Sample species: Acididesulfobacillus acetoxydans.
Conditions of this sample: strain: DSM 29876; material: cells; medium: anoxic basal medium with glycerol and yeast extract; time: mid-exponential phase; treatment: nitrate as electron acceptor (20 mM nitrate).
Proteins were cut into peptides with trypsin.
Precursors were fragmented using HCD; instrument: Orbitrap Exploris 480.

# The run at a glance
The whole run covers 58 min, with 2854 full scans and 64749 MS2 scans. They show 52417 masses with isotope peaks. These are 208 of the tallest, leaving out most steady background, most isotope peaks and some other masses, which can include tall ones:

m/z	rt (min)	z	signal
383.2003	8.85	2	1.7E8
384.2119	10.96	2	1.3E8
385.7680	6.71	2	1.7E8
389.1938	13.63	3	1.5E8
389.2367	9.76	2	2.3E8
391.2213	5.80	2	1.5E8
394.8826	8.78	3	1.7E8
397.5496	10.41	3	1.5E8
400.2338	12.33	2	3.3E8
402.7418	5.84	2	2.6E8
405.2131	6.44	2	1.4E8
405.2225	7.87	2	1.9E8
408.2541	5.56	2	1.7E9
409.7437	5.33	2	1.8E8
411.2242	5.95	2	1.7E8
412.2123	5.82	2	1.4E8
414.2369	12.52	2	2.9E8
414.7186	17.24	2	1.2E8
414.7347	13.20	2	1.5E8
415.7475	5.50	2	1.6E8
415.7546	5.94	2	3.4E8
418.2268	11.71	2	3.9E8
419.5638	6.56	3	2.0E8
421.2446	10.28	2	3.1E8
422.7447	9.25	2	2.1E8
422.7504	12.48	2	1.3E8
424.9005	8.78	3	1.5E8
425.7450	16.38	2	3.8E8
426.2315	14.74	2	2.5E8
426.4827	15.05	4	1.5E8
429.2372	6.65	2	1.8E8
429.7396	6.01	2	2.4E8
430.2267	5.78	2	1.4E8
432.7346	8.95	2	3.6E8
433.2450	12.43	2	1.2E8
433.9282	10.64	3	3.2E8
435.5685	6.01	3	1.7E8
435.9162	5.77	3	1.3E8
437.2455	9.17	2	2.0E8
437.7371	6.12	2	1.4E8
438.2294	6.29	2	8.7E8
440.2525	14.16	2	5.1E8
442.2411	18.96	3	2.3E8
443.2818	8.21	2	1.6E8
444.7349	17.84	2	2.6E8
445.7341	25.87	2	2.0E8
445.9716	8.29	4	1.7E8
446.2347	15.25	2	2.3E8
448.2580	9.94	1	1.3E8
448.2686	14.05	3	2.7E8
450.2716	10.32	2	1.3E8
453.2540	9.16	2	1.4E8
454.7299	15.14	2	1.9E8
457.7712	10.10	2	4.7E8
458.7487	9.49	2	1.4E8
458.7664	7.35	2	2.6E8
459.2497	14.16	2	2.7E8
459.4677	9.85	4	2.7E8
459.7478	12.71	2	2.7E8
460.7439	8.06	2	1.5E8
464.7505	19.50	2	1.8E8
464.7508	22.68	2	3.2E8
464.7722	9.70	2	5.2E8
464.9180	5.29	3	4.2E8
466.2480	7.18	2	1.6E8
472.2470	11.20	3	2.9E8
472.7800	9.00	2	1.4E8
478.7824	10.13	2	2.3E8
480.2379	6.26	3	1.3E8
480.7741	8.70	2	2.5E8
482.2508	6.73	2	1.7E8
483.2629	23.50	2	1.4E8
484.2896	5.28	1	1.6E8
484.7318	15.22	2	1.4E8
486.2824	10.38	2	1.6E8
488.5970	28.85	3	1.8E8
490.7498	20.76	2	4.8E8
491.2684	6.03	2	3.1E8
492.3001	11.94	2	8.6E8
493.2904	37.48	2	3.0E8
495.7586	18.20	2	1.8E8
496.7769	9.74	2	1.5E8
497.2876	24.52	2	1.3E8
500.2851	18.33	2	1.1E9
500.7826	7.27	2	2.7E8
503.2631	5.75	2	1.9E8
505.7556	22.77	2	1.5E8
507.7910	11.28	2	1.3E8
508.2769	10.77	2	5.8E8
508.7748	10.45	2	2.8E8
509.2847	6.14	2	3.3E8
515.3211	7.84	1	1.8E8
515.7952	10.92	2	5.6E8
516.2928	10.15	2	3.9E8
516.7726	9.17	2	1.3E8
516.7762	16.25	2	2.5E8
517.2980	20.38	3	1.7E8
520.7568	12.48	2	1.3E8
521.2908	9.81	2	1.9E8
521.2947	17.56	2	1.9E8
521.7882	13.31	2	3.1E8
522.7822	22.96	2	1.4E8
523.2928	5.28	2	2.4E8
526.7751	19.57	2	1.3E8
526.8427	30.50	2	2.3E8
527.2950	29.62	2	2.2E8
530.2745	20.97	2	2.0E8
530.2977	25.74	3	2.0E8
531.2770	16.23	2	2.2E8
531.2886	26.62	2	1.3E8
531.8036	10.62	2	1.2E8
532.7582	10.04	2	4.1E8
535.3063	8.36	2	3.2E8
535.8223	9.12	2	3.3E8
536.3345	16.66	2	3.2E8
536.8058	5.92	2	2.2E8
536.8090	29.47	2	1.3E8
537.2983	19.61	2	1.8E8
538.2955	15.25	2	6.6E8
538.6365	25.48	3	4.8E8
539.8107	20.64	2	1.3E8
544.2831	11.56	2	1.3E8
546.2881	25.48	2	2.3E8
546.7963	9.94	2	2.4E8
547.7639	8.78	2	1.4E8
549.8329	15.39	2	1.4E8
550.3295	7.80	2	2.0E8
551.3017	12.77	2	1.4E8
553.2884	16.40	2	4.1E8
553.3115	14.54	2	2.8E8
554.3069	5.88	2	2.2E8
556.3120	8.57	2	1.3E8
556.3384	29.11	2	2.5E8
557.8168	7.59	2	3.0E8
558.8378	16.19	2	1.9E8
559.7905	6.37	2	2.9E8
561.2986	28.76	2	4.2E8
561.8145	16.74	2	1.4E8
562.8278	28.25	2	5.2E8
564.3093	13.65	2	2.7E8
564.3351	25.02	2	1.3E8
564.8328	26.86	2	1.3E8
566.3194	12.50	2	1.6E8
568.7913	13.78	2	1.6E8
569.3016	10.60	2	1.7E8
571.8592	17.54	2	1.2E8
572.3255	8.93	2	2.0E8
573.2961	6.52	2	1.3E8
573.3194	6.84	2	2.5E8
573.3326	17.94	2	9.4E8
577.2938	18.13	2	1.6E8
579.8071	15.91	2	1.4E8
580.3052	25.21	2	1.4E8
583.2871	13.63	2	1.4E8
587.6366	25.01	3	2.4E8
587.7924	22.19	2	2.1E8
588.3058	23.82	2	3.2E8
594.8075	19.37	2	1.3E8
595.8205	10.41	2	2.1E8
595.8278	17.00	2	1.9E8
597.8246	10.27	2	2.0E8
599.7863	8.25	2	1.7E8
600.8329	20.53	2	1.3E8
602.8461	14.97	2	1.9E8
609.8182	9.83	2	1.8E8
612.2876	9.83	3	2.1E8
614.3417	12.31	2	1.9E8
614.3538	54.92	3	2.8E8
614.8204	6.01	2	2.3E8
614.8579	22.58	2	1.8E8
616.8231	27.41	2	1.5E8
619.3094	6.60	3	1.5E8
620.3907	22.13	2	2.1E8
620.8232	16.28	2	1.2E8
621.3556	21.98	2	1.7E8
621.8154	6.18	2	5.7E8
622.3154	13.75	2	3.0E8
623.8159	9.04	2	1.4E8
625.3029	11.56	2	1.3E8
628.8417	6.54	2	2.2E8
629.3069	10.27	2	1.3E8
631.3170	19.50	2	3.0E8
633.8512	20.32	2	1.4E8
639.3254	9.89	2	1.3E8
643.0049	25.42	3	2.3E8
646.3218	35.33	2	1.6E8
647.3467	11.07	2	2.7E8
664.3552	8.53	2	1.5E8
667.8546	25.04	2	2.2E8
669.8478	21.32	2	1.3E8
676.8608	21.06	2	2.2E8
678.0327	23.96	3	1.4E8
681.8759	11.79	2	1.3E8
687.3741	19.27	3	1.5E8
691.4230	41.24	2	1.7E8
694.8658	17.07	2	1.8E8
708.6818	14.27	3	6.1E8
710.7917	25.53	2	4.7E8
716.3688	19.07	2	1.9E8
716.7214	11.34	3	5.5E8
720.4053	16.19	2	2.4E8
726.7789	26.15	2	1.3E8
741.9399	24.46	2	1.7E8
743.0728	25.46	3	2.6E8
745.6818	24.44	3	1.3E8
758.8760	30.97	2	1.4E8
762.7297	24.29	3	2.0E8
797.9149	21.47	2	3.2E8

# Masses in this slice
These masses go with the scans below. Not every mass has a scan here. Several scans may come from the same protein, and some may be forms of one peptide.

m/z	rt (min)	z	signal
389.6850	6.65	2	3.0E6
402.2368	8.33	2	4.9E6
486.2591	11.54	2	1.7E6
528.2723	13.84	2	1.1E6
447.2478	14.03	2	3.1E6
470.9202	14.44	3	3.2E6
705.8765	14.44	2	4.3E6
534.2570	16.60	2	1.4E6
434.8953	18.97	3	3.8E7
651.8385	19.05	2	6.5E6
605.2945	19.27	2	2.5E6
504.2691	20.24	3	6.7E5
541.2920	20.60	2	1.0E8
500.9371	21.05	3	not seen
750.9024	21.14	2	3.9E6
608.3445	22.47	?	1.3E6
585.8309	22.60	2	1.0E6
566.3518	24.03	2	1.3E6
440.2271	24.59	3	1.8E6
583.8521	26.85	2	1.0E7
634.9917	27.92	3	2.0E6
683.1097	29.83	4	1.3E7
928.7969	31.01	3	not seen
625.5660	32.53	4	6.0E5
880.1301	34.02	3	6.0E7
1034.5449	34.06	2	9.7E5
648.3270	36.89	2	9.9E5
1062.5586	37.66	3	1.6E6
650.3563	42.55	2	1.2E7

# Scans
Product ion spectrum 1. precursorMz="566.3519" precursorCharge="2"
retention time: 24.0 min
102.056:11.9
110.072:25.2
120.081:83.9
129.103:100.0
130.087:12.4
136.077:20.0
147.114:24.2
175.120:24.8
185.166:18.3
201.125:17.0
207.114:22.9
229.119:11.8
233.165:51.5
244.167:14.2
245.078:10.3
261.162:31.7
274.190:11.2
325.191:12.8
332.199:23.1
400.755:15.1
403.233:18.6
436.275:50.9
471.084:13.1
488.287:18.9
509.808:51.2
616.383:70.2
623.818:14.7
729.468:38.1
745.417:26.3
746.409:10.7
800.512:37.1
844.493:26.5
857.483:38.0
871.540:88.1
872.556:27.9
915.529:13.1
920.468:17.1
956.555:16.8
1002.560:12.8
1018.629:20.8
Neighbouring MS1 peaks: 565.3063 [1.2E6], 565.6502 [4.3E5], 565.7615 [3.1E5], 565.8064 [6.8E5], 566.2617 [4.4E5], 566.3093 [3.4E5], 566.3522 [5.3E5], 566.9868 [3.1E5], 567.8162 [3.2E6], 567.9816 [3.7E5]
Fragment matches: imm(E) 102.06, imm(F) 120.08, y1 175.12, a2 233.17, b2 261.16, b3 332.20, y7++ 400.76, b4 403.23, y8++ 436.28, y4 488.29, y9++ 509.81, y5 616.38, y6 729.47, y7 800.51, y8 871.54
Ranking:
#1 IFAAIKELAR | firm, 99%
From: HIT hydrolase, diadenosine tetraphosphate hydrolase (DEACI_1269, A0A8S0WAI7)

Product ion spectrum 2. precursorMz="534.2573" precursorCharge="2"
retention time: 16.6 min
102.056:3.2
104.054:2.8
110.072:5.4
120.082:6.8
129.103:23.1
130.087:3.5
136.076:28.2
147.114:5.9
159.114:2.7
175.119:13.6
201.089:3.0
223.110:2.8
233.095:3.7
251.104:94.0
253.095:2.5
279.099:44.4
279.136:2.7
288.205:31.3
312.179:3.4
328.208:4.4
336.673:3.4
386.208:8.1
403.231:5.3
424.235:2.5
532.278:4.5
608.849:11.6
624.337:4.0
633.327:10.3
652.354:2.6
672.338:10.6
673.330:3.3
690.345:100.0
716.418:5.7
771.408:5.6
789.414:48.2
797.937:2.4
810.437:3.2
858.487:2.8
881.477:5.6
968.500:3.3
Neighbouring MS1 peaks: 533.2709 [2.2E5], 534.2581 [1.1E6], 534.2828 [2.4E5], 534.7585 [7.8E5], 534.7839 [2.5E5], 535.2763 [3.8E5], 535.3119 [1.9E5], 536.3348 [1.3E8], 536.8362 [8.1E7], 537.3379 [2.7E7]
Fragment matches: imm(E) 102.06, imm(Y) 136.08, y1 175.12, a2 251.10, b2 279.10, y2 288.21, y6-H2O++ 336.67, y3-NH3 386.21, y3 403.23, y4 532.28, y5 633.33, y6-H2O 672.34, y6 690.35, y7-H2O 771.41, y7 789.41
Ranking:
#1 DYVGTEDLR | firm, 99%
From: DNA mismatch repair protein MutS (mutS, A0A8S0WGJ1)

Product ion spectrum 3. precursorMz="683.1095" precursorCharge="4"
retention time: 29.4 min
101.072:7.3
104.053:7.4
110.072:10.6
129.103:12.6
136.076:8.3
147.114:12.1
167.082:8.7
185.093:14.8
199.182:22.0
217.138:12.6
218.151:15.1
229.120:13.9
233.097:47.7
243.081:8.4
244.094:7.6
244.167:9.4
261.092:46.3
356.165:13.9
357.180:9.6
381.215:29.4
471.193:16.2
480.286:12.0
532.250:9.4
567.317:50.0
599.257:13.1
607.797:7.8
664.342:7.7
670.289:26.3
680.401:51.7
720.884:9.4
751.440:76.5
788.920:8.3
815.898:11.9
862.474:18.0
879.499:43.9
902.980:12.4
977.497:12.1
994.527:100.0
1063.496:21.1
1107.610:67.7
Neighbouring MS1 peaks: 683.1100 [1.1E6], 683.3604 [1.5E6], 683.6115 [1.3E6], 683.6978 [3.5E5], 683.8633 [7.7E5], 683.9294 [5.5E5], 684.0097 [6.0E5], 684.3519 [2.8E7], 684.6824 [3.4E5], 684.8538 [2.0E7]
Fragment matches: imm(Q) 101.07, imm(M) 104.05, imm(H) 110.07, y1-H2O 129.10, imm(Y) 136.08, y1 147.11, a2 199.18, y2 244.17, y10++ 532.25, b13++ 720.88, y10 1063.50
Ranking:
#1 LIQGGETKEYLAHLIPEGGYNAMPK | tentative, 60%
From: Protein FixC (DEACI_2543, A0A8S0VXG4), if the peptide is right

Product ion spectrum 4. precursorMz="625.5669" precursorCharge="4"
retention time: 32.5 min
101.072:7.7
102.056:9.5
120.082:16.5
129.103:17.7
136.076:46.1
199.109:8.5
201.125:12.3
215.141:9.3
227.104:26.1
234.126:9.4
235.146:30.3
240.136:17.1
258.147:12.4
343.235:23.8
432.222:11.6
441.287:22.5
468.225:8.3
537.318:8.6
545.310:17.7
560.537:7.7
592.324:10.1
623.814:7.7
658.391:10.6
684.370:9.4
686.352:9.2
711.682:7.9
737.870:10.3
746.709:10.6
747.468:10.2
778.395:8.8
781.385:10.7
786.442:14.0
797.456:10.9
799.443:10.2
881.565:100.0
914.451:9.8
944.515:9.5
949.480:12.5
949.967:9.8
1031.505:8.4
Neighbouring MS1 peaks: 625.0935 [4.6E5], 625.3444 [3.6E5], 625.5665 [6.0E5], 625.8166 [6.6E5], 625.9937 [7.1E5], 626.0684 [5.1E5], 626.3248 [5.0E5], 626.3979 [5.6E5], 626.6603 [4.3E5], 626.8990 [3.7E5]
Fragment matches: imm(E) 102.06, imm(F) 120.08, y1-H2O 129.10, imm(Y) 136.08, a2 235.15, y5 592.32, y7 778.40
Ranking:
#1 VYPEIAANAMHLYFTADETSKK | tentative, 60%
From: Protein FixC (DEACI_2543, A0A8S0VXG4), if the peptide is right
Probably co-isolated: NFQATLEQGTQILQER [z=3] - y3 432.22, y5 658.39, y6 786.44, y8 944.52

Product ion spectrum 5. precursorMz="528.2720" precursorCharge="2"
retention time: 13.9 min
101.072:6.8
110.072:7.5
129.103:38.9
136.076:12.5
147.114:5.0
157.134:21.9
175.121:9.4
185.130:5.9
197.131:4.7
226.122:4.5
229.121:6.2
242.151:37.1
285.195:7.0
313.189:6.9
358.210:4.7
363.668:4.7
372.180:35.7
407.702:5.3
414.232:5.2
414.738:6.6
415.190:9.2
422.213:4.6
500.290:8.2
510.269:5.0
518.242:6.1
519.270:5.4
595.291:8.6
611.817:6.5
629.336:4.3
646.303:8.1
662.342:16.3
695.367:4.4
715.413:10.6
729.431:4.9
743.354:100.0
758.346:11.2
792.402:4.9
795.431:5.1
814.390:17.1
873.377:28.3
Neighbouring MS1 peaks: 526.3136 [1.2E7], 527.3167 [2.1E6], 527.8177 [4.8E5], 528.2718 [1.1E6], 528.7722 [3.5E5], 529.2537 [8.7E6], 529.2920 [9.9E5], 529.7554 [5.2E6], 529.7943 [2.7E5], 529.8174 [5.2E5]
Fragment matches: a2 101.07, int(LA-CO) 157.13, int(LA) 185.13, int(PQ) 226.12, b3 242.15, a4 285.20, b4 313.19, y6-NH3++ 363.67, y6++ 372.18, y7++ 407.70, y4 518.24, p-H2O++ 519.27, y5 646.30, y6 743.35, y7 814.39
Ranking:
#1 AGLAPQMRPD | fair, 80%
From: Protein FixC (DEACI_2543, A0A8S0VXG4), if the peptide is right

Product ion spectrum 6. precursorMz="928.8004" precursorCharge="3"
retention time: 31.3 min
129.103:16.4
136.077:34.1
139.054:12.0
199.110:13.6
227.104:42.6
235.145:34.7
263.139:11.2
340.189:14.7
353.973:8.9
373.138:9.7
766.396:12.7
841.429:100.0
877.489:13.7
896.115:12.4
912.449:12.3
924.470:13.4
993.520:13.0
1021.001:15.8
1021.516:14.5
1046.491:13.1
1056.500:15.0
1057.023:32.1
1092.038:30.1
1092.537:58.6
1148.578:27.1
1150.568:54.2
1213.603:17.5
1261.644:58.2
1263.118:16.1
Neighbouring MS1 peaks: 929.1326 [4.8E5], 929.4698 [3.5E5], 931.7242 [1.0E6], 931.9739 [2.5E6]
Fragment matches: imm(Y) 136.08, a2 235.15, b2 263.14, int(PEI) 340.19, b8-NH3 841.43, y7 877.49, b9-NH3 912.45, y17++ 1021.00, y9-NH3 1046.49, y18++ 1056.50, y19++ 1092.04, y19++ 13C 1092.54, y20++ 1148.58, y22++ 1261.64
Ranking:
#1 VYPEIAANAMHLYFTADETSKKER | good, 90%
From: Protein FixC (DEACI_2543, A0A8S0VXG4)

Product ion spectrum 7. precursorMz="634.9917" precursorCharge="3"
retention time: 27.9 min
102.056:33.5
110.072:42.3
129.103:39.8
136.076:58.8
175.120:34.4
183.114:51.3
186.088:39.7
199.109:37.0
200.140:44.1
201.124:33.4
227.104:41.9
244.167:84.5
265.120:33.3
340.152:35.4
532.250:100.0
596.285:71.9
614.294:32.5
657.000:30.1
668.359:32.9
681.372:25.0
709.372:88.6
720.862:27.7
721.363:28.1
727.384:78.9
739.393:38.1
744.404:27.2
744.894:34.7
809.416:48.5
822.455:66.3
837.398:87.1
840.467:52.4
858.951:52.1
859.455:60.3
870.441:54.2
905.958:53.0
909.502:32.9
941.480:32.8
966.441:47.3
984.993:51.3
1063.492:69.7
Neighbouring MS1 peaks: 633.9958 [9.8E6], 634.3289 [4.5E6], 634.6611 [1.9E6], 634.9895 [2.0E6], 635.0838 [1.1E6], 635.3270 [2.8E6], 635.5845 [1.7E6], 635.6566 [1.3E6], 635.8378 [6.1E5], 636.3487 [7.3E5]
Fragment matches: a1 102.06, imm(H) 110.07, y1-H2O 129.10, imm(Y) 136.08, int(NA) 186.09, int(PE-CO) 199.11, int(PE) 227.10, y2 244.17, a2 265.12, y10++ 532.25, b5-H2O 596.29, b5 614.29, b6-H2O 709.37, b6 727.38, b7-H2O 822.46, y8 837.40, b7 840.47, y9 966.44, y10 1063.49
Ranking:
#1 EYLAHLIPEGGYNAMPK | good, 90%
From: Protein FixC (DEACI_2543, A0A8S0VXG4)

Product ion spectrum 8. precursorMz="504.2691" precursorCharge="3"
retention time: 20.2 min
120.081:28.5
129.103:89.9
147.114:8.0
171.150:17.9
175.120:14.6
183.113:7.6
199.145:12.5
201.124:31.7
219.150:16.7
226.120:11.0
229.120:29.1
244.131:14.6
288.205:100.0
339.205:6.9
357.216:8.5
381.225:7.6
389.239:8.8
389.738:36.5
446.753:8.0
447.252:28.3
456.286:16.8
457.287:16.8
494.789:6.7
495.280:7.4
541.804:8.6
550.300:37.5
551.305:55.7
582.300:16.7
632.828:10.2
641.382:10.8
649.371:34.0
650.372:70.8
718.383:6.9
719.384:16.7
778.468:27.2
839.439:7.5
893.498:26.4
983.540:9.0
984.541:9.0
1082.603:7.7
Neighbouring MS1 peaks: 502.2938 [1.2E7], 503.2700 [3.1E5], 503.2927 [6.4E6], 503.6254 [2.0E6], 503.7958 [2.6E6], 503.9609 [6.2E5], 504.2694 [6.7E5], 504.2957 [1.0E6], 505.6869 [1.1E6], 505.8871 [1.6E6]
Fragment matches: imm(F) 120.08, y1-H2O 129.10, y1 147.11, a2 219.15, y9++ 582.30, y10++ 632.83
Ranking:
#1 FVTPELKEYEQK | good, 90%
From: DNA mismatch repair protein MutS (mutS, A0A8S0WGJ1)

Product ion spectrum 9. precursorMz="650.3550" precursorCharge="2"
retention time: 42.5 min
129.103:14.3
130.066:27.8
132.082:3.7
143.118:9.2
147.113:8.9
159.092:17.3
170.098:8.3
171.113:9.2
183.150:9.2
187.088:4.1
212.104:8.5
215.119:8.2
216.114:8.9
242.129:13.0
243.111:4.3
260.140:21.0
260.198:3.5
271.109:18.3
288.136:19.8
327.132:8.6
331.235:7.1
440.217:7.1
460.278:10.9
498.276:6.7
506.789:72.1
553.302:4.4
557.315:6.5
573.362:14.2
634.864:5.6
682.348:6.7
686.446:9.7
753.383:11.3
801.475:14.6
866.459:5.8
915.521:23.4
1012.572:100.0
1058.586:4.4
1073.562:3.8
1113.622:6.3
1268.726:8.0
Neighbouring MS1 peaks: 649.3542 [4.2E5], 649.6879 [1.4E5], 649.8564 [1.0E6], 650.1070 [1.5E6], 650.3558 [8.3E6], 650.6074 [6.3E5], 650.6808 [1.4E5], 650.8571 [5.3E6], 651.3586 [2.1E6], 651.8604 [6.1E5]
Fragment matches: y1-H2O 129.10, y1 147.11, imm(W) 159.09, int(PN) 212.10, a2 260.14, y2 260.20, b2 288.14, int(PND) 327.13, y3 331.24, int(PNDL) 440.22, y4 460.28, y9-NH3++ 498.28, y9++ 506.79, int(PNDLL) 553.30, y10++ 557.32, y5 573.36, int(PNDLLE) 682.35, y6 686.45, y7 801.48, y8 915.52, y9 1012.57, y10 1113.62
Ranking:
#1 WTPNDLLEALK | firm, 99%
From: Protein FixC (DEACI_2543, A0A8S0VXG4)

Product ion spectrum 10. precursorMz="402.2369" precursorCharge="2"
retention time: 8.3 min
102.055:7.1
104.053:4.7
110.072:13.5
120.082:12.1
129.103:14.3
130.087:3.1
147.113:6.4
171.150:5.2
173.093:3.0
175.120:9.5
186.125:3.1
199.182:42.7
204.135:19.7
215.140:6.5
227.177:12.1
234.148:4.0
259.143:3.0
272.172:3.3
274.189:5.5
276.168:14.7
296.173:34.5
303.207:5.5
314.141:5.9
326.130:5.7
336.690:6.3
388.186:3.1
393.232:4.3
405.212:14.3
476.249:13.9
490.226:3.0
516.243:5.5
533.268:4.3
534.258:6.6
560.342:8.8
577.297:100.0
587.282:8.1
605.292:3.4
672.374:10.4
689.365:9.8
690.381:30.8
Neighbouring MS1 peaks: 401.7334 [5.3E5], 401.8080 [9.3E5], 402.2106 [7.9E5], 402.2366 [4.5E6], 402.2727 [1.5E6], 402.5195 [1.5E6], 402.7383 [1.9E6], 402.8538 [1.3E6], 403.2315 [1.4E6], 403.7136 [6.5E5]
Fragment matches: imm(E) 102.06, int(TA) 173.09, y1 175.12, a2 199.18, int(LT) 215.14, b2 227.18, y2-NH3 259.14, y2 276.17, y6-H2O++ 336.69, y3-NH3 388.19, p-H2O++ 393.23, y3 405.21, y4 476.25, y5 577.30, y6-H2O 672.37, y6 690.38
Ranking:
#1 ILTAETR | firm, 99%
From: DNA mismatch repair protein MutS (mutS, A0A8S0WGJ1)

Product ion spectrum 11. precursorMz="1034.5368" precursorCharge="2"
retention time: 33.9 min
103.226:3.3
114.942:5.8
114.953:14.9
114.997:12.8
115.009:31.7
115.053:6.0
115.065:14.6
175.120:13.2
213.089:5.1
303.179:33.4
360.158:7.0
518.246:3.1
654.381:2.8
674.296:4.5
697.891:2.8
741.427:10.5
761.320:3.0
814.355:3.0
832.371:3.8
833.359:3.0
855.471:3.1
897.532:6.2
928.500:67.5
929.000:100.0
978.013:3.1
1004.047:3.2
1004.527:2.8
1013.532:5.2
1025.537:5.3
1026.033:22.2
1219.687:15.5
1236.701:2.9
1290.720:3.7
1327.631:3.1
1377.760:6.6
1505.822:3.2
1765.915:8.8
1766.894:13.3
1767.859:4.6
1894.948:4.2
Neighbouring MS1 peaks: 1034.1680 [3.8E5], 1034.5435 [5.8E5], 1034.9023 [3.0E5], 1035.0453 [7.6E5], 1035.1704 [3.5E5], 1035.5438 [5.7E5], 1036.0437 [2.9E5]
Fragment matches: y1 175.12, b2 213.09, y2 303.18, b3 360.16, y11++ 654.38, b5 674.30, y12++ 697.89, y6 741.43, b6 761.32, b7-H2O 814.36, b7 832.37, y7 897.53, y15++ 928.50, y15++ 13C 929.00, p-H2O++ 1025.54, p-NH3++ 1026.03, y10-NH3 1219.69, y10 1236.70, y11-NH3 1290.72, b11 1327.63, y12-NH3 1377.76, y13-NH3 1505.82, b15 1765.92
Ranking:
#1 PDFWQSAPLERPVIEQR | firm, 99%
From: Protein FixC (DEACI_2543, A0A8S0VXG4)

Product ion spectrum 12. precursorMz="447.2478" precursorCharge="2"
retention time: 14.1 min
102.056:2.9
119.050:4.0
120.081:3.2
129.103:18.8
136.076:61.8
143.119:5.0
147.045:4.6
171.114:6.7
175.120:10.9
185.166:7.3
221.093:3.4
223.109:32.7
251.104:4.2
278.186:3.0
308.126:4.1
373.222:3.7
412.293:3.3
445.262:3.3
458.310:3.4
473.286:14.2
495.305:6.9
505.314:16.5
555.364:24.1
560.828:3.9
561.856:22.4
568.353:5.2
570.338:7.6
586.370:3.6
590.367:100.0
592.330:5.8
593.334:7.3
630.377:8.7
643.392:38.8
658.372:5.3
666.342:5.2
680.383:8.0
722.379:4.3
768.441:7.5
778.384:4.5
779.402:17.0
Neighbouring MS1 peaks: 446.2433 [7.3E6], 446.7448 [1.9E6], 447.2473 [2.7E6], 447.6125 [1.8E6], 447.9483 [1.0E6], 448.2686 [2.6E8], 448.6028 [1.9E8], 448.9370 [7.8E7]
Fragment matches: imm(Y) 136.08, y1 175.12, a2 223.11, b2 251.10, b3 308.13, y4 473.29, y5 586.37, y6 643.39
Ranking:
#1 SYGIQVAR | firm, 99%
From: DNA mismatch repair protein MutS (mutS, A0A8S0WGJ1)
Probably co-isolated: RLPQYKPAVLR [z=3] - y4 458.31, b4 495.31, y5 555.36, b5 658.37

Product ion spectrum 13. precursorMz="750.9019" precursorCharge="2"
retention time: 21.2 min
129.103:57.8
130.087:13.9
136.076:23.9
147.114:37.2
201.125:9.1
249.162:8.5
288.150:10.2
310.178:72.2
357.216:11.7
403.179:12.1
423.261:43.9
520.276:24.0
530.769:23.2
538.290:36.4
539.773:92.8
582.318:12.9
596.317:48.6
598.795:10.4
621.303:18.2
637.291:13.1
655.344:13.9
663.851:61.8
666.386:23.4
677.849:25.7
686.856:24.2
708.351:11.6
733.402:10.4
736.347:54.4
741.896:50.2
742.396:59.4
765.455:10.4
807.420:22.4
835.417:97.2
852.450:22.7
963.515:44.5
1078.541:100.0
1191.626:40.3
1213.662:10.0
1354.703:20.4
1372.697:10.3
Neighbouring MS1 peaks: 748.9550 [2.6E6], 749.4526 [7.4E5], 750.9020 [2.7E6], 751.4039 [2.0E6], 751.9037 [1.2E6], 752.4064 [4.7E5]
Fragment matches: y1-H2O 129.10, y1-NH3 130.09, imm(Y) 136.08, y1 147.11, b2 288.15, y2 310.18, int(KDL) 357.22, b3 403.18, y3 423.26, y4-H2O 520.28, b9-H2O++ 530.77, y4 538.29, b9++ 539.77, b10++ 596.32, y5 666.39, b11++ 677.85, a6 708.35, b6 736.35, p-H2O++ 741.90, p-NH3++ 742.40, y6 765.46, a7 807.42, b7 835.42, b8 963.52, b9 1078.54, b10 1191.63, y10 1213.66
Ranking:
#1 MRDSFVVKDLYK | firm, 99%
From: Protein FixC (DEACI_2543, A0A8S0VXG4)

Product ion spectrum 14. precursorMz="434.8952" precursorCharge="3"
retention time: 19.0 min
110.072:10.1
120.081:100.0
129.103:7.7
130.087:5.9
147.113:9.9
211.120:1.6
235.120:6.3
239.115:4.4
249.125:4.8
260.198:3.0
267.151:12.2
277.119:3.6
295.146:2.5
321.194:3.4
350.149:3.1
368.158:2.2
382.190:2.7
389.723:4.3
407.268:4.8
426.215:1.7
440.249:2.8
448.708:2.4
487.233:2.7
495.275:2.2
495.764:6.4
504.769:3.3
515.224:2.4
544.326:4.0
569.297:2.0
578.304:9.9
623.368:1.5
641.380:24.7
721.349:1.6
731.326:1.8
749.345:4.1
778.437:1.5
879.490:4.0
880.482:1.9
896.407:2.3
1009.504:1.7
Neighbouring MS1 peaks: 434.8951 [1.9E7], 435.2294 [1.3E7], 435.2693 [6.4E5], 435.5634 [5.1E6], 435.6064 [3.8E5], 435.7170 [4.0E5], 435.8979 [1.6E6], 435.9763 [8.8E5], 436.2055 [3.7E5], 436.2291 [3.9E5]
Fragment matches: imm(H) 110.07, imm(F) 120.08, y1-H2O 129.10, y1-NH3 130.09, y1 147.11, int(TH-CO) 211.12, int(HP) 235.12, int(TH) 239.12, int(FE-CO) 249.13, y2 260.20, a2 267.15, int(FE) 277.12, b2 295.15, y5++ 321.19, int(ETH-H2O) 350.15, int(ETH) 368.16, int(PHF) 382.19, y6++ 389.72, y3 407.27, y7++ 440.25, b7++ 448.71, int(PHFL) 495.28, y8-H2O++ 495.76, y8++ 504.77, int(FETH) 515.22, y4 544.33, y9-H2O++ 569.30, y9++ 578.30, y5 641.38, y6 778.44, y7 879.49, b7 896.41
Ranking:
#1 FFETHPHFLK | firm, 99%
From: Protein FixC (DEACI_2543, A0A8S0VXG4)

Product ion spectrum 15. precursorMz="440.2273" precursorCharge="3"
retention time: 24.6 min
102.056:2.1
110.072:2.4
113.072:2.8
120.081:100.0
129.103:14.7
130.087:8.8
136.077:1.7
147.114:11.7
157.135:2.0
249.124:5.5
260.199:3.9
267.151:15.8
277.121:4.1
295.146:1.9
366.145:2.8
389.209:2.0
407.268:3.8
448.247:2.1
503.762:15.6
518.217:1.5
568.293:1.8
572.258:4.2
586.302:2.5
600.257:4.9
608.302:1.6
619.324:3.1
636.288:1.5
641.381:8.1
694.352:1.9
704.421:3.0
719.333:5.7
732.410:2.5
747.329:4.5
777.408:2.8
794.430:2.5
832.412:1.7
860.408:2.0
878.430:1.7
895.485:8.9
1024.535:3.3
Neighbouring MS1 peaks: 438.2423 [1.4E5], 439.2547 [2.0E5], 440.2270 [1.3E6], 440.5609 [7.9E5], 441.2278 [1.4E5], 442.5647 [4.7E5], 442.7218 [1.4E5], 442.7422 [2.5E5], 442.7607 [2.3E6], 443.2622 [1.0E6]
Relative to scan 14, this peptide measures about 16.00 Da heavier. The peaks in common include that scan's b2, y1, y2, y3 and y5. Shifted by that mass, divided by the ion's charge: that scan's y6 to 794.43, y7 to 895.49, y7++ to 448.25, y9++ to 586.30.
Fragment matches: imm(E) 102.06, imm(H) 110.07, imm(F) 120.08, y1-H2O 129.10, y1-NH3 130.09, y1 147.11, int(FE-CO) 249.12, y2 260.20, a2 267.15, int(FE) 277.12, b2 295.15, y6-NH3++ 389.21, y3 407.27, y7++ 448.25, y8-H2O++ 503.76, y9++ 586.30, y5 641.38, y6-NH3 777.41, y6 794.43, y7 895.49, y8 1024.54
Ranking:
#1 FFETH[Oxidation]PHFLK | fair, 75%
From: Protein FixC (DEACI_2543, A0A8S0VXG4), if the peptide is right

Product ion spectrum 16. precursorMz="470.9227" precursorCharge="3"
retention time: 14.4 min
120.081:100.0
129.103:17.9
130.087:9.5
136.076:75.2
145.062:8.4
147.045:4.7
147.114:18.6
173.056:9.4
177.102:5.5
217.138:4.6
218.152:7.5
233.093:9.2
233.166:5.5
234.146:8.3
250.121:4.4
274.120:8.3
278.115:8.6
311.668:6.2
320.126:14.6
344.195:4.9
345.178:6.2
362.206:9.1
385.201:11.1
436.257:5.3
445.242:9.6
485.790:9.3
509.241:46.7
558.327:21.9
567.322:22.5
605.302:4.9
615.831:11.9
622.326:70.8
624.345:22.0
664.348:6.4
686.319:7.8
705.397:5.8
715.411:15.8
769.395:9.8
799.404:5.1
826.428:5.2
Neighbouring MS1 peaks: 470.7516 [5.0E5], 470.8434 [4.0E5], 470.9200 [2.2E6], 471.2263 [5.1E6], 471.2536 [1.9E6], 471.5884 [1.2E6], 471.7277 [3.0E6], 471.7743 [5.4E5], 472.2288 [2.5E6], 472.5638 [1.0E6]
Fragment matches: y1-H2O 129.10, y1-NH3 130.09, imm(Y) 136.08, y1 147.11, y2 218.15, a2 250.12, b2 278.12, y8++ 436.26, y9++ 485.79, y10++ 567.32, y11-NH3++ 615.83, y11++ 624.35
Ranking:
#1 YNYVRPEISAAK | firm, 99%
From: DNA mismatch repair protein MutS (mutS, A0A8S0WGJ1)
Probably co-isolated: DGFLM[Oxidation]QSK [z=2] - b2 173.06, y2 234.15, b3 320.13, y3 362.21, y4 509.24, y5 622.33, y6 769.40

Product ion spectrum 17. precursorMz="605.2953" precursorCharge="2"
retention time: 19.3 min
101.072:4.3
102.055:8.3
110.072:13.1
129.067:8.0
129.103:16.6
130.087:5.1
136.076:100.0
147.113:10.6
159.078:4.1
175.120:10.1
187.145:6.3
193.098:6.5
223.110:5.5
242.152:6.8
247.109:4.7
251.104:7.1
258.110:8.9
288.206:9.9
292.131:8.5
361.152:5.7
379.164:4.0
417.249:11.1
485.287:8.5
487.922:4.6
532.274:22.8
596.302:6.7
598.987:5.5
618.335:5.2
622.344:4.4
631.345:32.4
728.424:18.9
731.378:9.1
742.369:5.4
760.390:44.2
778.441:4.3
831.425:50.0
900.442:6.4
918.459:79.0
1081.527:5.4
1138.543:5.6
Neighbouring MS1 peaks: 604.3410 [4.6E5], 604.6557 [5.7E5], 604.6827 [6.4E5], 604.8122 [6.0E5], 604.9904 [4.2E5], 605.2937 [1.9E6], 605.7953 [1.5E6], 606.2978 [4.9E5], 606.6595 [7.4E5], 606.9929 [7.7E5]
Fragment matches: a2 101.07, imm(E) 102.06, b2 129.07, imm(Y) 136.08, int(SA) 159.08, y1 175.12, int(YS-CO) 223.11, int(YS) 251.10, y2 288.21, b3 292.13, b4-H2O 361.15, b4 379.16, y3 417.25, y4 532.27, y5 631.35, y6 760.39, y7 831.43, y8-H2O 900.44, y8 918.46, y9 1081.53, y10 1138.54
Ranking:
#1 AGYSAEVDELR | firm, 99%
From: DNA mismatch repair protein MutS (mutS, A0A8S0WGJ1)

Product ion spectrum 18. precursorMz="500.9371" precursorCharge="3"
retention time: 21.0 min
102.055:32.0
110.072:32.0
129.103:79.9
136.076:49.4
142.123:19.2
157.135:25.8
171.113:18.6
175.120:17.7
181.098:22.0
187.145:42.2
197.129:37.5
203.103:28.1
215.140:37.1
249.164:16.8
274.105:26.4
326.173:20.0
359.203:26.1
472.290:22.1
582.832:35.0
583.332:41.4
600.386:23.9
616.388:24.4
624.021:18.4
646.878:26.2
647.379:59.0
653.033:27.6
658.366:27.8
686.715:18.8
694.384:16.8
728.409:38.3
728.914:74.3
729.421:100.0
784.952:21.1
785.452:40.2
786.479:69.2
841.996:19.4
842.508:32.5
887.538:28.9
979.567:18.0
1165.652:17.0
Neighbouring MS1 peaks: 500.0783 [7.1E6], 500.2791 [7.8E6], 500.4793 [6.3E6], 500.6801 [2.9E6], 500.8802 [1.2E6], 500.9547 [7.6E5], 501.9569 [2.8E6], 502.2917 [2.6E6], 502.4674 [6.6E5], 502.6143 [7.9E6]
Fragment matches: y1-H2O 129.10, imm(Y) 136.08
Ranking:
#1 MRDSFVVKDLYK | tentative, 60%
From: Protein FixC (DEACI_2543, A0A8S0VXG4), if the peptide is right
Probably co-isolated: LTEPTSGEIIYKGQHLEKLSPR [z=5] - y1 175.12, b2 215.14, y3 359.20, y4 472.29, y5 600.39, y6 729.42, y7 842.51, y8 979.57

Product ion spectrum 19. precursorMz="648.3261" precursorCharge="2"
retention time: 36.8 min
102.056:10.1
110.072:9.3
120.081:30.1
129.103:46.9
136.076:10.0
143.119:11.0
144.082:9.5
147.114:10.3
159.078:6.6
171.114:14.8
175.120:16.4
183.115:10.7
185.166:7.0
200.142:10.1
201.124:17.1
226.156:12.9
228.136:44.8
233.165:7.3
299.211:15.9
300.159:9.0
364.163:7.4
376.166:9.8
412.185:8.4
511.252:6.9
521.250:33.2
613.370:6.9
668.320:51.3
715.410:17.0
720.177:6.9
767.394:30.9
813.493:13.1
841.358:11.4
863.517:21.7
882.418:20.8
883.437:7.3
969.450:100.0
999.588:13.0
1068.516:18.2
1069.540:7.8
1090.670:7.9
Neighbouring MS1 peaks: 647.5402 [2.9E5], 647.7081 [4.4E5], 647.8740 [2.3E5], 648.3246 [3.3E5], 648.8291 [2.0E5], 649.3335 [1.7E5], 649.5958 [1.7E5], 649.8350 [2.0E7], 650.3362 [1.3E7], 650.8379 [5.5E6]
Fragment matches: imm(F) 120.08, int(GL-CO) 143.12, int(GL) 171.11, y1 175.12, a3 200.14, b3 228.14, y2-NH3 376.17, b6-H2O 511.25, y4 521.25, y5 668.32, y6 767.39, y7 882.42, y8 969.45, y9 1068.52
Ranking:
#1 GGLVSDVFGAW[Dioxidation]R | good, 90%
From: Protein FixC (DEACI_2543, A0A8S0VXG4)

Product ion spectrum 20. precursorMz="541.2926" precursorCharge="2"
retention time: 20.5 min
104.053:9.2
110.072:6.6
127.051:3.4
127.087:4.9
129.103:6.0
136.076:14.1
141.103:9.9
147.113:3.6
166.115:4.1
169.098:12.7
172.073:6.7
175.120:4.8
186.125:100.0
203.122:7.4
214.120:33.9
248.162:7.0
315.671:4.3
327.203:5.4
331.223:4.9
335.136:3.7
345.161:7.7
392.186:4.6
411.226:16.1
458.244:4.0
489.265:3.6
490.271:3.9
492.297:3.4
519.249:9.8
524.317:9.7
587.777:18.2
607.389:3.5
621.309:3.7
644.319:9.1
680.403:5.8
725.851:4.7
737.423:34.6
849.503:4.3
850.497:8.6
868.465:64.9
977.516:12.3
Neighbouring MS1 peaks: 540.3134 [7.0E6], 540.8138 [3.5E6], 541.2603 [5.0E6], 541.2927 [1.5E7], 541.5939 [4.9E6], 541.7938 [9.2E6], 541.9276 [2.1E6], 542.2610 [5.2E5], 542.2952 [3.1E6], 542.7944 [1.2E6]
Fragment matches: imm(M) 104.05, y1-H2O 129.10, imm(Y) 136.08, y1 147.11, a2 186.13, b2 214.12, y2 248.16, int(GGVL) 327.20, b3 345.16, y3 411.23, y6 680.40, y7 737.42, y8 868.47
Ranking:
#1 NVMGGVLYTK | firm, 99%
From: Protein FixC (DEACI_2543, A0A8S0VXG4)

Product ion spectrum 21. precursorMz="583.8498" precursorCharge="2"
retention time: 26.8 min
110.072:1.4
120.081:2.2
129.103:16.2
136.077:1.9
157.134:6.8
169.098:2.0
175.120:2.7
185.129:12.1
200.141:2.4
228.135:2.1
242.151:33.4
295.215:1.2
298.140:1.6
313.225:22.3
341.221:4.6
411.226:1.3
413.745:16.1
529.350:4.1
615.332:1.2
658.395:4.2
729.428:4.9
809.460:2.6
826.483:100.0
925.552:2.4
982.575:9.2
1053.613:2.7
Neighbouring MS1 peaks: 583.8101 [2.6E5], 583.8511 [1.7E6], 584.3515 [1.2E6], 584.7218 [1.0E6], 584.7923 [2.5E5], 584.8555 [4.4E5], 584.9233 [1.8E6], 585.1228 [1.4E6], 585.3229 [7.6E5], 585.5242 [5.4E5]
Fragment matches: a2 157.13, int(PA) 169.10, y1 175.12, b2 185.13, int(AGV) 228.14, b3 242.15, int(PAE) 298.14, a4 313.23, b4 341.22, int(PAEL) 411.23, y7++ 413.75, y4 529.35, y5 658.40, y6 729.43, y7-NH3 809.46, y7 826.48, y8 925.55, y9 982.58, y10 1053.61
Ranking:
#1 LAGVPAELLQR | firm, 99%
From: DNA mismatch repair protein MutS (mutS, A0A8S0WGJ1)

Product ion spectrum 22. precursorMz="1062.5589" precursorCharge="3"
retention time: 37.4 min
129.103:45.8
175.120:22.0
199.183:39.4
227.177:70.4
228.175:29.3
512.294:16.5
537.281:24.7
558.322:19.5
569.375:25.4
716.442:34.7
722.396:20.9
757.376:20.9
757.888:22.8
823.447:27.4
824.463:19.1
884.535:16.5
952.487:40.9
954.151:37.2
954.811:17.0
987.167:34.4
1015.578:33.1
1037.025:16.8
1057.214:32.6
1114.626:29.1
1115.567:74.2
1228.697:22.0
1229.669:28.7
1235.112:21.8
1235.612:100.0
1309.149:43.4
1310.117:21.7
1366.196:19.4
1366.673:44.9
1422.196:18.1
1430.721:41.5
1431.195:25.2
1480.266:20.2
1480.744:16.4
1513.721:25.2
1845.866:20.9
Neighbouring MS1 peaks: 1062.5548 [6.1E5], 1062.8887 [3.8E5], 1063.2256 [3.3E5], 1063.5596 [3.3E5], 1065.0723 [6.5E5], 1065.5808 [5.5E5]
Fragment matches: none made
Ranking: unknown
Several fragments fit a peptide of similar m/z: LIVKDFPAMVIIDSEGNNLYETGKAQYR [z=3] - y1 175.12, b2 227.18, y4 537.28, y6 722.40, y7 823.45, y8 952.49, b10 1114.63

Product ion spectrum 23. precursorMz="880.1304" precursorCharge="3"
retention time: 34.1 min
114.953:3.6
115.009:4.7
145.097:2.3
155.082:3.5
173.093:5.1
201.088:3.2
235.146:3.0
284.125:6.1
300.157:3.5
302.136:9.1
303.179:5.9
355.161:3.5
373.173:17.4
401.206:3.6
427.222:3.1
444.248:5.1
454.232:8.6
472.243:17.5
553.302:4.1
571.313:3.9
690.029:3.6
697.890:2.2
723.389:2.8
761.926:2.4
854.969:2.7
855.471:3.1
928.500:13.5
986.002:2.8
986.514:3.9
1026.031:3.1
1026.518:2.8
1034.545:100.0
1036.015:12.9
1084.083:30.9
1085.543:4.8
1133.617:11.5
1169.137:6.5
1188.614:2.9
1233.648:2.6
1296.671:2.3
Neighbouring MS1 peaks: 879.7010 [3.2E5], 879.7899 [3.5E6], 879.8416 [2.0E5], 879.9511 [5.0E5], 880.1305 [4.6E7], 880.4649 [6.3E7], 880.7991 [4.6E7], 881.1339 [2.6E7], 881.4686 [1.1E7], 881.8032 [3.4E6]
Against scan 11, the neutral mass is about 570.31 Da heavier. Shared peaks include that scan's y2, y12++ and y15++.
Fragment matches: a2 145.10, b2-H2O 155.08, b2 173.09, int(EA) 201.09, b3-H2O 284.13, int(EAV) 300.16, b3 302.14, y2 303.18, b4-H2O 355.16, b4 373.17, int(TEAV) 401.21, a5 444.25, b5-H2O 454.23, b5 472.24, b6-H2O 553.30, b6 571.31, y12++ 697.89, y13++ 761.93, y14++ 854.97, y14++ 13C 855.47, y15++ 928.50, y16++ 986.00, y17-NH3++ 1026.03, y17++ 1034.55, y18++ 1084.08, y19++ 1133.62, y20++ 1169.14, y21++ 1233.65
Ranking:
#1 ATEAVVPDFWQSAPLERPVIEQR | firm, 99%
From: Protein FixC (DEACI_2543, A0A8S0VXG4)

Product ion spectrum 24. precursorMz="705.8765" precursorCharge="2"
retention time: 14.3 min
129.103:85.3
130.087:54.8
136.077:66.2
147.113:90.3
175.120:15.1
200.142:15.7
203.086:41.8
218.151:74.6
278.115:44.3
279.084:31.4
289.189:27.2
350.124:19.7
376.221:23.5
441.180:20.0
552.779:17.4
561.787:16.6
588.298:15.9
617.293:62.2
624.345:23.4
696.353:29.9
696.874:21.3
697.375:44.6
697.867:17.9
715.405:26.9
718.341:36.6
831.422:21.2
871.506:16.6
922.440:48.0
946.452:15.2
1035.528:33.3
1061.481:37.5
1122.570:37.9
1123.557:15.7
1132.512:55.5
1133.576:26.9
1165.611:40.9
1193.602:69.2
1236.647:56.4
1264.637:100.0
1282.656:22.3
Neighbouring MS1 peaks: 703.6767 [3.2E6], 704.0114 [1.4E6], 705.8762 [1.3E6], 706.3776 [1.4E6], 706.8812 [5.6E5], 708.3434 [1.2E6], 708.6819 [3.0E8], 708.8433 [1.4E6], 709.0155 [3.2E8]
The same neutral mass as scan 16, at another charge and at about the same time. Shared peaks include that scan's b2, y1, y2 and y11++.
Fragment matches: y1-H2O 129.10, y1-NH3 130.09, imm(Y) 136.08, y1 147.11, y2-H2O 200.14, y2 218.15, b2 278.12, y3 289.19, y4 376.22, b3 441.18, b9-H2O++ 552.78, b9++ 561.79, b10-H2O++ 588.30, y11++ 624.35, b5 696.35, p-H2O++ 696.87, y7 715.41, y8 871.51, b7 922.44, b8 1035.53, b9 1122.57, a10 1165.61, b10 1193.60, a11 1236.65, b11 1264.64
Ranking:
#1 YNYVRPEISAAK | firm, 99%
From: DNA mismatch repair protein MutS (mutS, A0A8S0WGJ1)
Probably co-isolated: M[Oxidation]MADDLTPEESR [z=2] - y1 175.12, b2 279.08, b3 350.12, y5 617.29, y6 718.34, y7 831.42, y8 946.45, y9 1061.48, y10 1132.51

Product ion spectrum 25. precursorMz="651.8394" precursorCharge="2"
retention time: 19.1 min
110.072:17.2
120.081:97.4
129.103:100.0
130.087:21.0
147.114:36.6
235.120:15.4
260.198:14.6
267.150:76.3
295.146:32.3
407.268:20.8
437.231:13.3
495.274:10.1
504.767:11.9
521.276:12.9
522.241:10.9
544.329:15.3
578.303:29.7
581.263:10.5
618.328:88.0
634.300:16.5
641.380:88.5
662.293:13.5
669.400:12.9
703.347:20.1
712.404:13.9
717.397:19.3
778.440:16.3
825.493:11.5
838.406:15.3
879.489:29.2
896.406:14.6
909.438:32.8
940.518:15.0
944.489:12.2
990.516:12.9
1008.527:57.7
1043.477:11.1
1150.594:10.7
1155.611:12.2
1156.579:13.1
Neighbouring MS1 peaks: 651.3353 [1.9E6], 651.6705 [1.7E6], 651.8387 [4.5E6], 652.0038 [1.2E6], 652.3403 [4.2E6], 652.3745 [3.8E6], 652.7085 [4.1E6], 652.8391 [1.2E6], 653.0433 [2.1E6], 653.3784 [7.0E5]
Same neutral mass as scan 14, at another charge and at about the same time. Shared peaks include that scan's y2, y3, y4, y5, y6, y7, y8++ and y9++.
Fragment matches: imm(H) 110.07, imm(F) 120.08, y1-H2O 129.10, y1-NH3 130.09, y1 147.11, int(HP) 235.12, y2 260.20, a2 267.15, b2 295.15, y3 407.27, int(PHFL) 495.27, y8++ 504.77, b8++ 522.24, y4 544.33, y9++ 578.30, a5 634.30, y5 641.38, b5 662.29, y6 778.44, y7 879.49, b7 896.41, y8-H2O 990.52, y8 1008.53, b8 1043.48, y9 1155.61, b9 1156.58
Ranking:
#1 FFETHPHFLK | firm, 99%
From: Protein FixC (DEACI_2543, A0A8S0VXG4)
Probably co-isolated: KVQQDIIDGKIVPPYNK [z=3] - y4 521.28, y5 618.33, b6 712.40, y6 717.40, b7 825.49, b8 940.52

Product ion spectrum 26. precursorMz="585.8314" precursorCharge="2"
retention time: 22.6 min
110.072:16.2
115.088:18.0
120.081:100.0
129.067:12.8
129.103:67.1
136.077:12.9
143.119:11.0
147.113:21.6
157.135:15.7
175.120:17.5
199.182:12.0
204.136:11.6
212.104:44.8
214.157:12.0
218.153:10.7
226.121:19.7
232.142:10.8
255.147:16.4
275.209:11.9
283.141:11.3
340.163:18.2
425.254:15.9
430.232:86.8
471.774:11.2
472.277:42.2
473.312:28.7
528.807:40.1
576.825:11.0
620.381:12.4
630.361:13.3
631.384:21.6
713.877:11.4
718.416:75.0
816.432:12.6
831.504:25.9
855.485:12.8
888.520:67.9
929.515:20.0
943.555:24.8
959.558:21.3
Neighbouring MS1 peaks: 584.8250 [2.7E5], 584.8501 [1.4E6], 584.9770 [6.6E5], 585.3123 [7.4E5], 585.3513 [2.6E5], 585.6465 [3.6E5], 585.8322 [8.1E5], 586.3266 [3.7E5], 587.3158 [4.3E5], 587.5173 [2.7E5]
Fragment matches: int(AG) 129.07, y1-H2O 129.10, y1 147.11, b3 212.10, y2 218.15, int(GPA) 226.12, a4 255.15, b4 283.14, b5 340.16, y11-NH3++ 471.77, y5-NH3 472.28, y12++ 528.81, p-H2O++ 576.83, y7 631.38, y8 718.42, y9 831.50, y10 888.52, y11 959.56
Ranking:
#1 GGPAGLSAALSAAK | firm, 99%
From: Protein FixC (DEACI_2543, A0A8S0VXG4)

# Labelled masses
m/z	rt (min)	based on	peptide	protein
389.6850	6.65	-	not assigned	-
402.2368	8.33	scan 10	ILTAETR	mutS
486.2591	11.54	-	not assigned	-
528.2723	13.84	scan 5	AGLAPQMRPD (uncertain)	Protein FixC (A0A8S0VXG4), if the peptide is right
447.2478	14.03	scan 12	SYGIQVAR	mutS
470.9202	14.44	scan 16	YNYVRPEISAAK	mutS
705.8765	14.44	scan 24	YNYVRPEISAAK	mutS
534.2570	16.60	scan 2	DYVGTEDLR	mutS
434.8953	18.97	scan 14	FFETHPHFLK	Protein FixC (A0A8S0VXG4)
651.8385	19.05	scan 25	FFETHPHFLK	Protein FixC (A0A8S0VXG4)
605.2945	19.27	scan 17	AGYSAEVDELR	mutS
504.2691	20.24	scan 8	FVTPELKEYEQK	mutS
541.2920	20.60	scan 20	NVMGGVLYTK	Protein FixC (A0A8S0VXG4)
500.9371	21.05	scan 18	MRDSFVVKDLYK (uncertain)	Protein FixC (A0A8S0VXG4), if the peptide is right
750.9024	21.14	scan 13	MRDSFVVKDLYK	Protein FixC (A0A8S0VXG4)
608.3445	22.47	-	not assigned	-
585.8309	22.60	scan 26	GGPAGLSAALSAAK	Protein FixC (A0A8S0VXG4)
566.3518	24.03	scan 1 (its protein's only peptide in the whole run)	IFAAIKELAR	HIT hydrolase, diadenosine tetraphosphate hydrolase (A0A8S0WAI7) (rests on one peptide)
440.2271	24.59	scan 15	FFETH[Oxidation]PHFLK (uncertain)	Protein FixC (A0A8S0VXG4), if the peptide is right
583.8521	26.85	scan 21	LAGVPAELLQR	mutS
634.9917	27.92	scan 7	EYLAHLIPEGGYNAMPK	Protein FixC (A0A8S0VXG4)
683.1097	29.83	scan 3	LIQGGETKEYLAHLIPEGGYNAMPK (uncertain)	Protein FixC (A0A8S0VXG4), if the peptide is right
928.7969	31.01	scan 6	VYPEIAANAMHLYFTADETSKKER	Protein FixC (A0A8S0VXG4)
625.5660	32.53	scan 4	VYPEIAANAMHLYFTADETSKK (uncertain)	Protein FixC (A0A8S0VXG4), if the peptide is right
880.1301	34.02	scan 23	ATEAVVPDFWQSAPLERPVIEQR	Protein FixC (A0A8S0VXG4)
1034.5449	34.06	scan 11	PDFWQSAPLERPVIEQR	Protein FixC (A0A8S0VXG4)
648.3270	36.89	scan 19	GGLVSDVFGAW[Dioxidation]R	Protein FixC (A0A8S0VXG4)
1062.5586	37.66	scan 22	not assigned	-
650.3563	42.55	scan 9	WTPNDLLEALK	Protein FixC (A0A8S0VXG4)

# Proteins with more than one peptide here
- Scans 2, 8, 10, 12, 16, 17, 21 and 24: 7 peptides of DNA mismatch repair protein MutS (mutS, A0A8S0WGJ1). These scans cover residues 193-201, 415-425, 489-507, 553-564 and 760-778 of its 848 residues.
- Scans 6, 7, 9, 11, 13, 14, 19, 20, 23, 25 and 26: 10 peptides of Protein FixC (DEACI_2543, A0A8S0VXG4). These scans cover residues 11-24, 42-74, 249-259, 275-291, 350-361, 368-401 and 416-427 of its 431 residues. Scans 3, 4, 5, 15 and 18 may belong here too.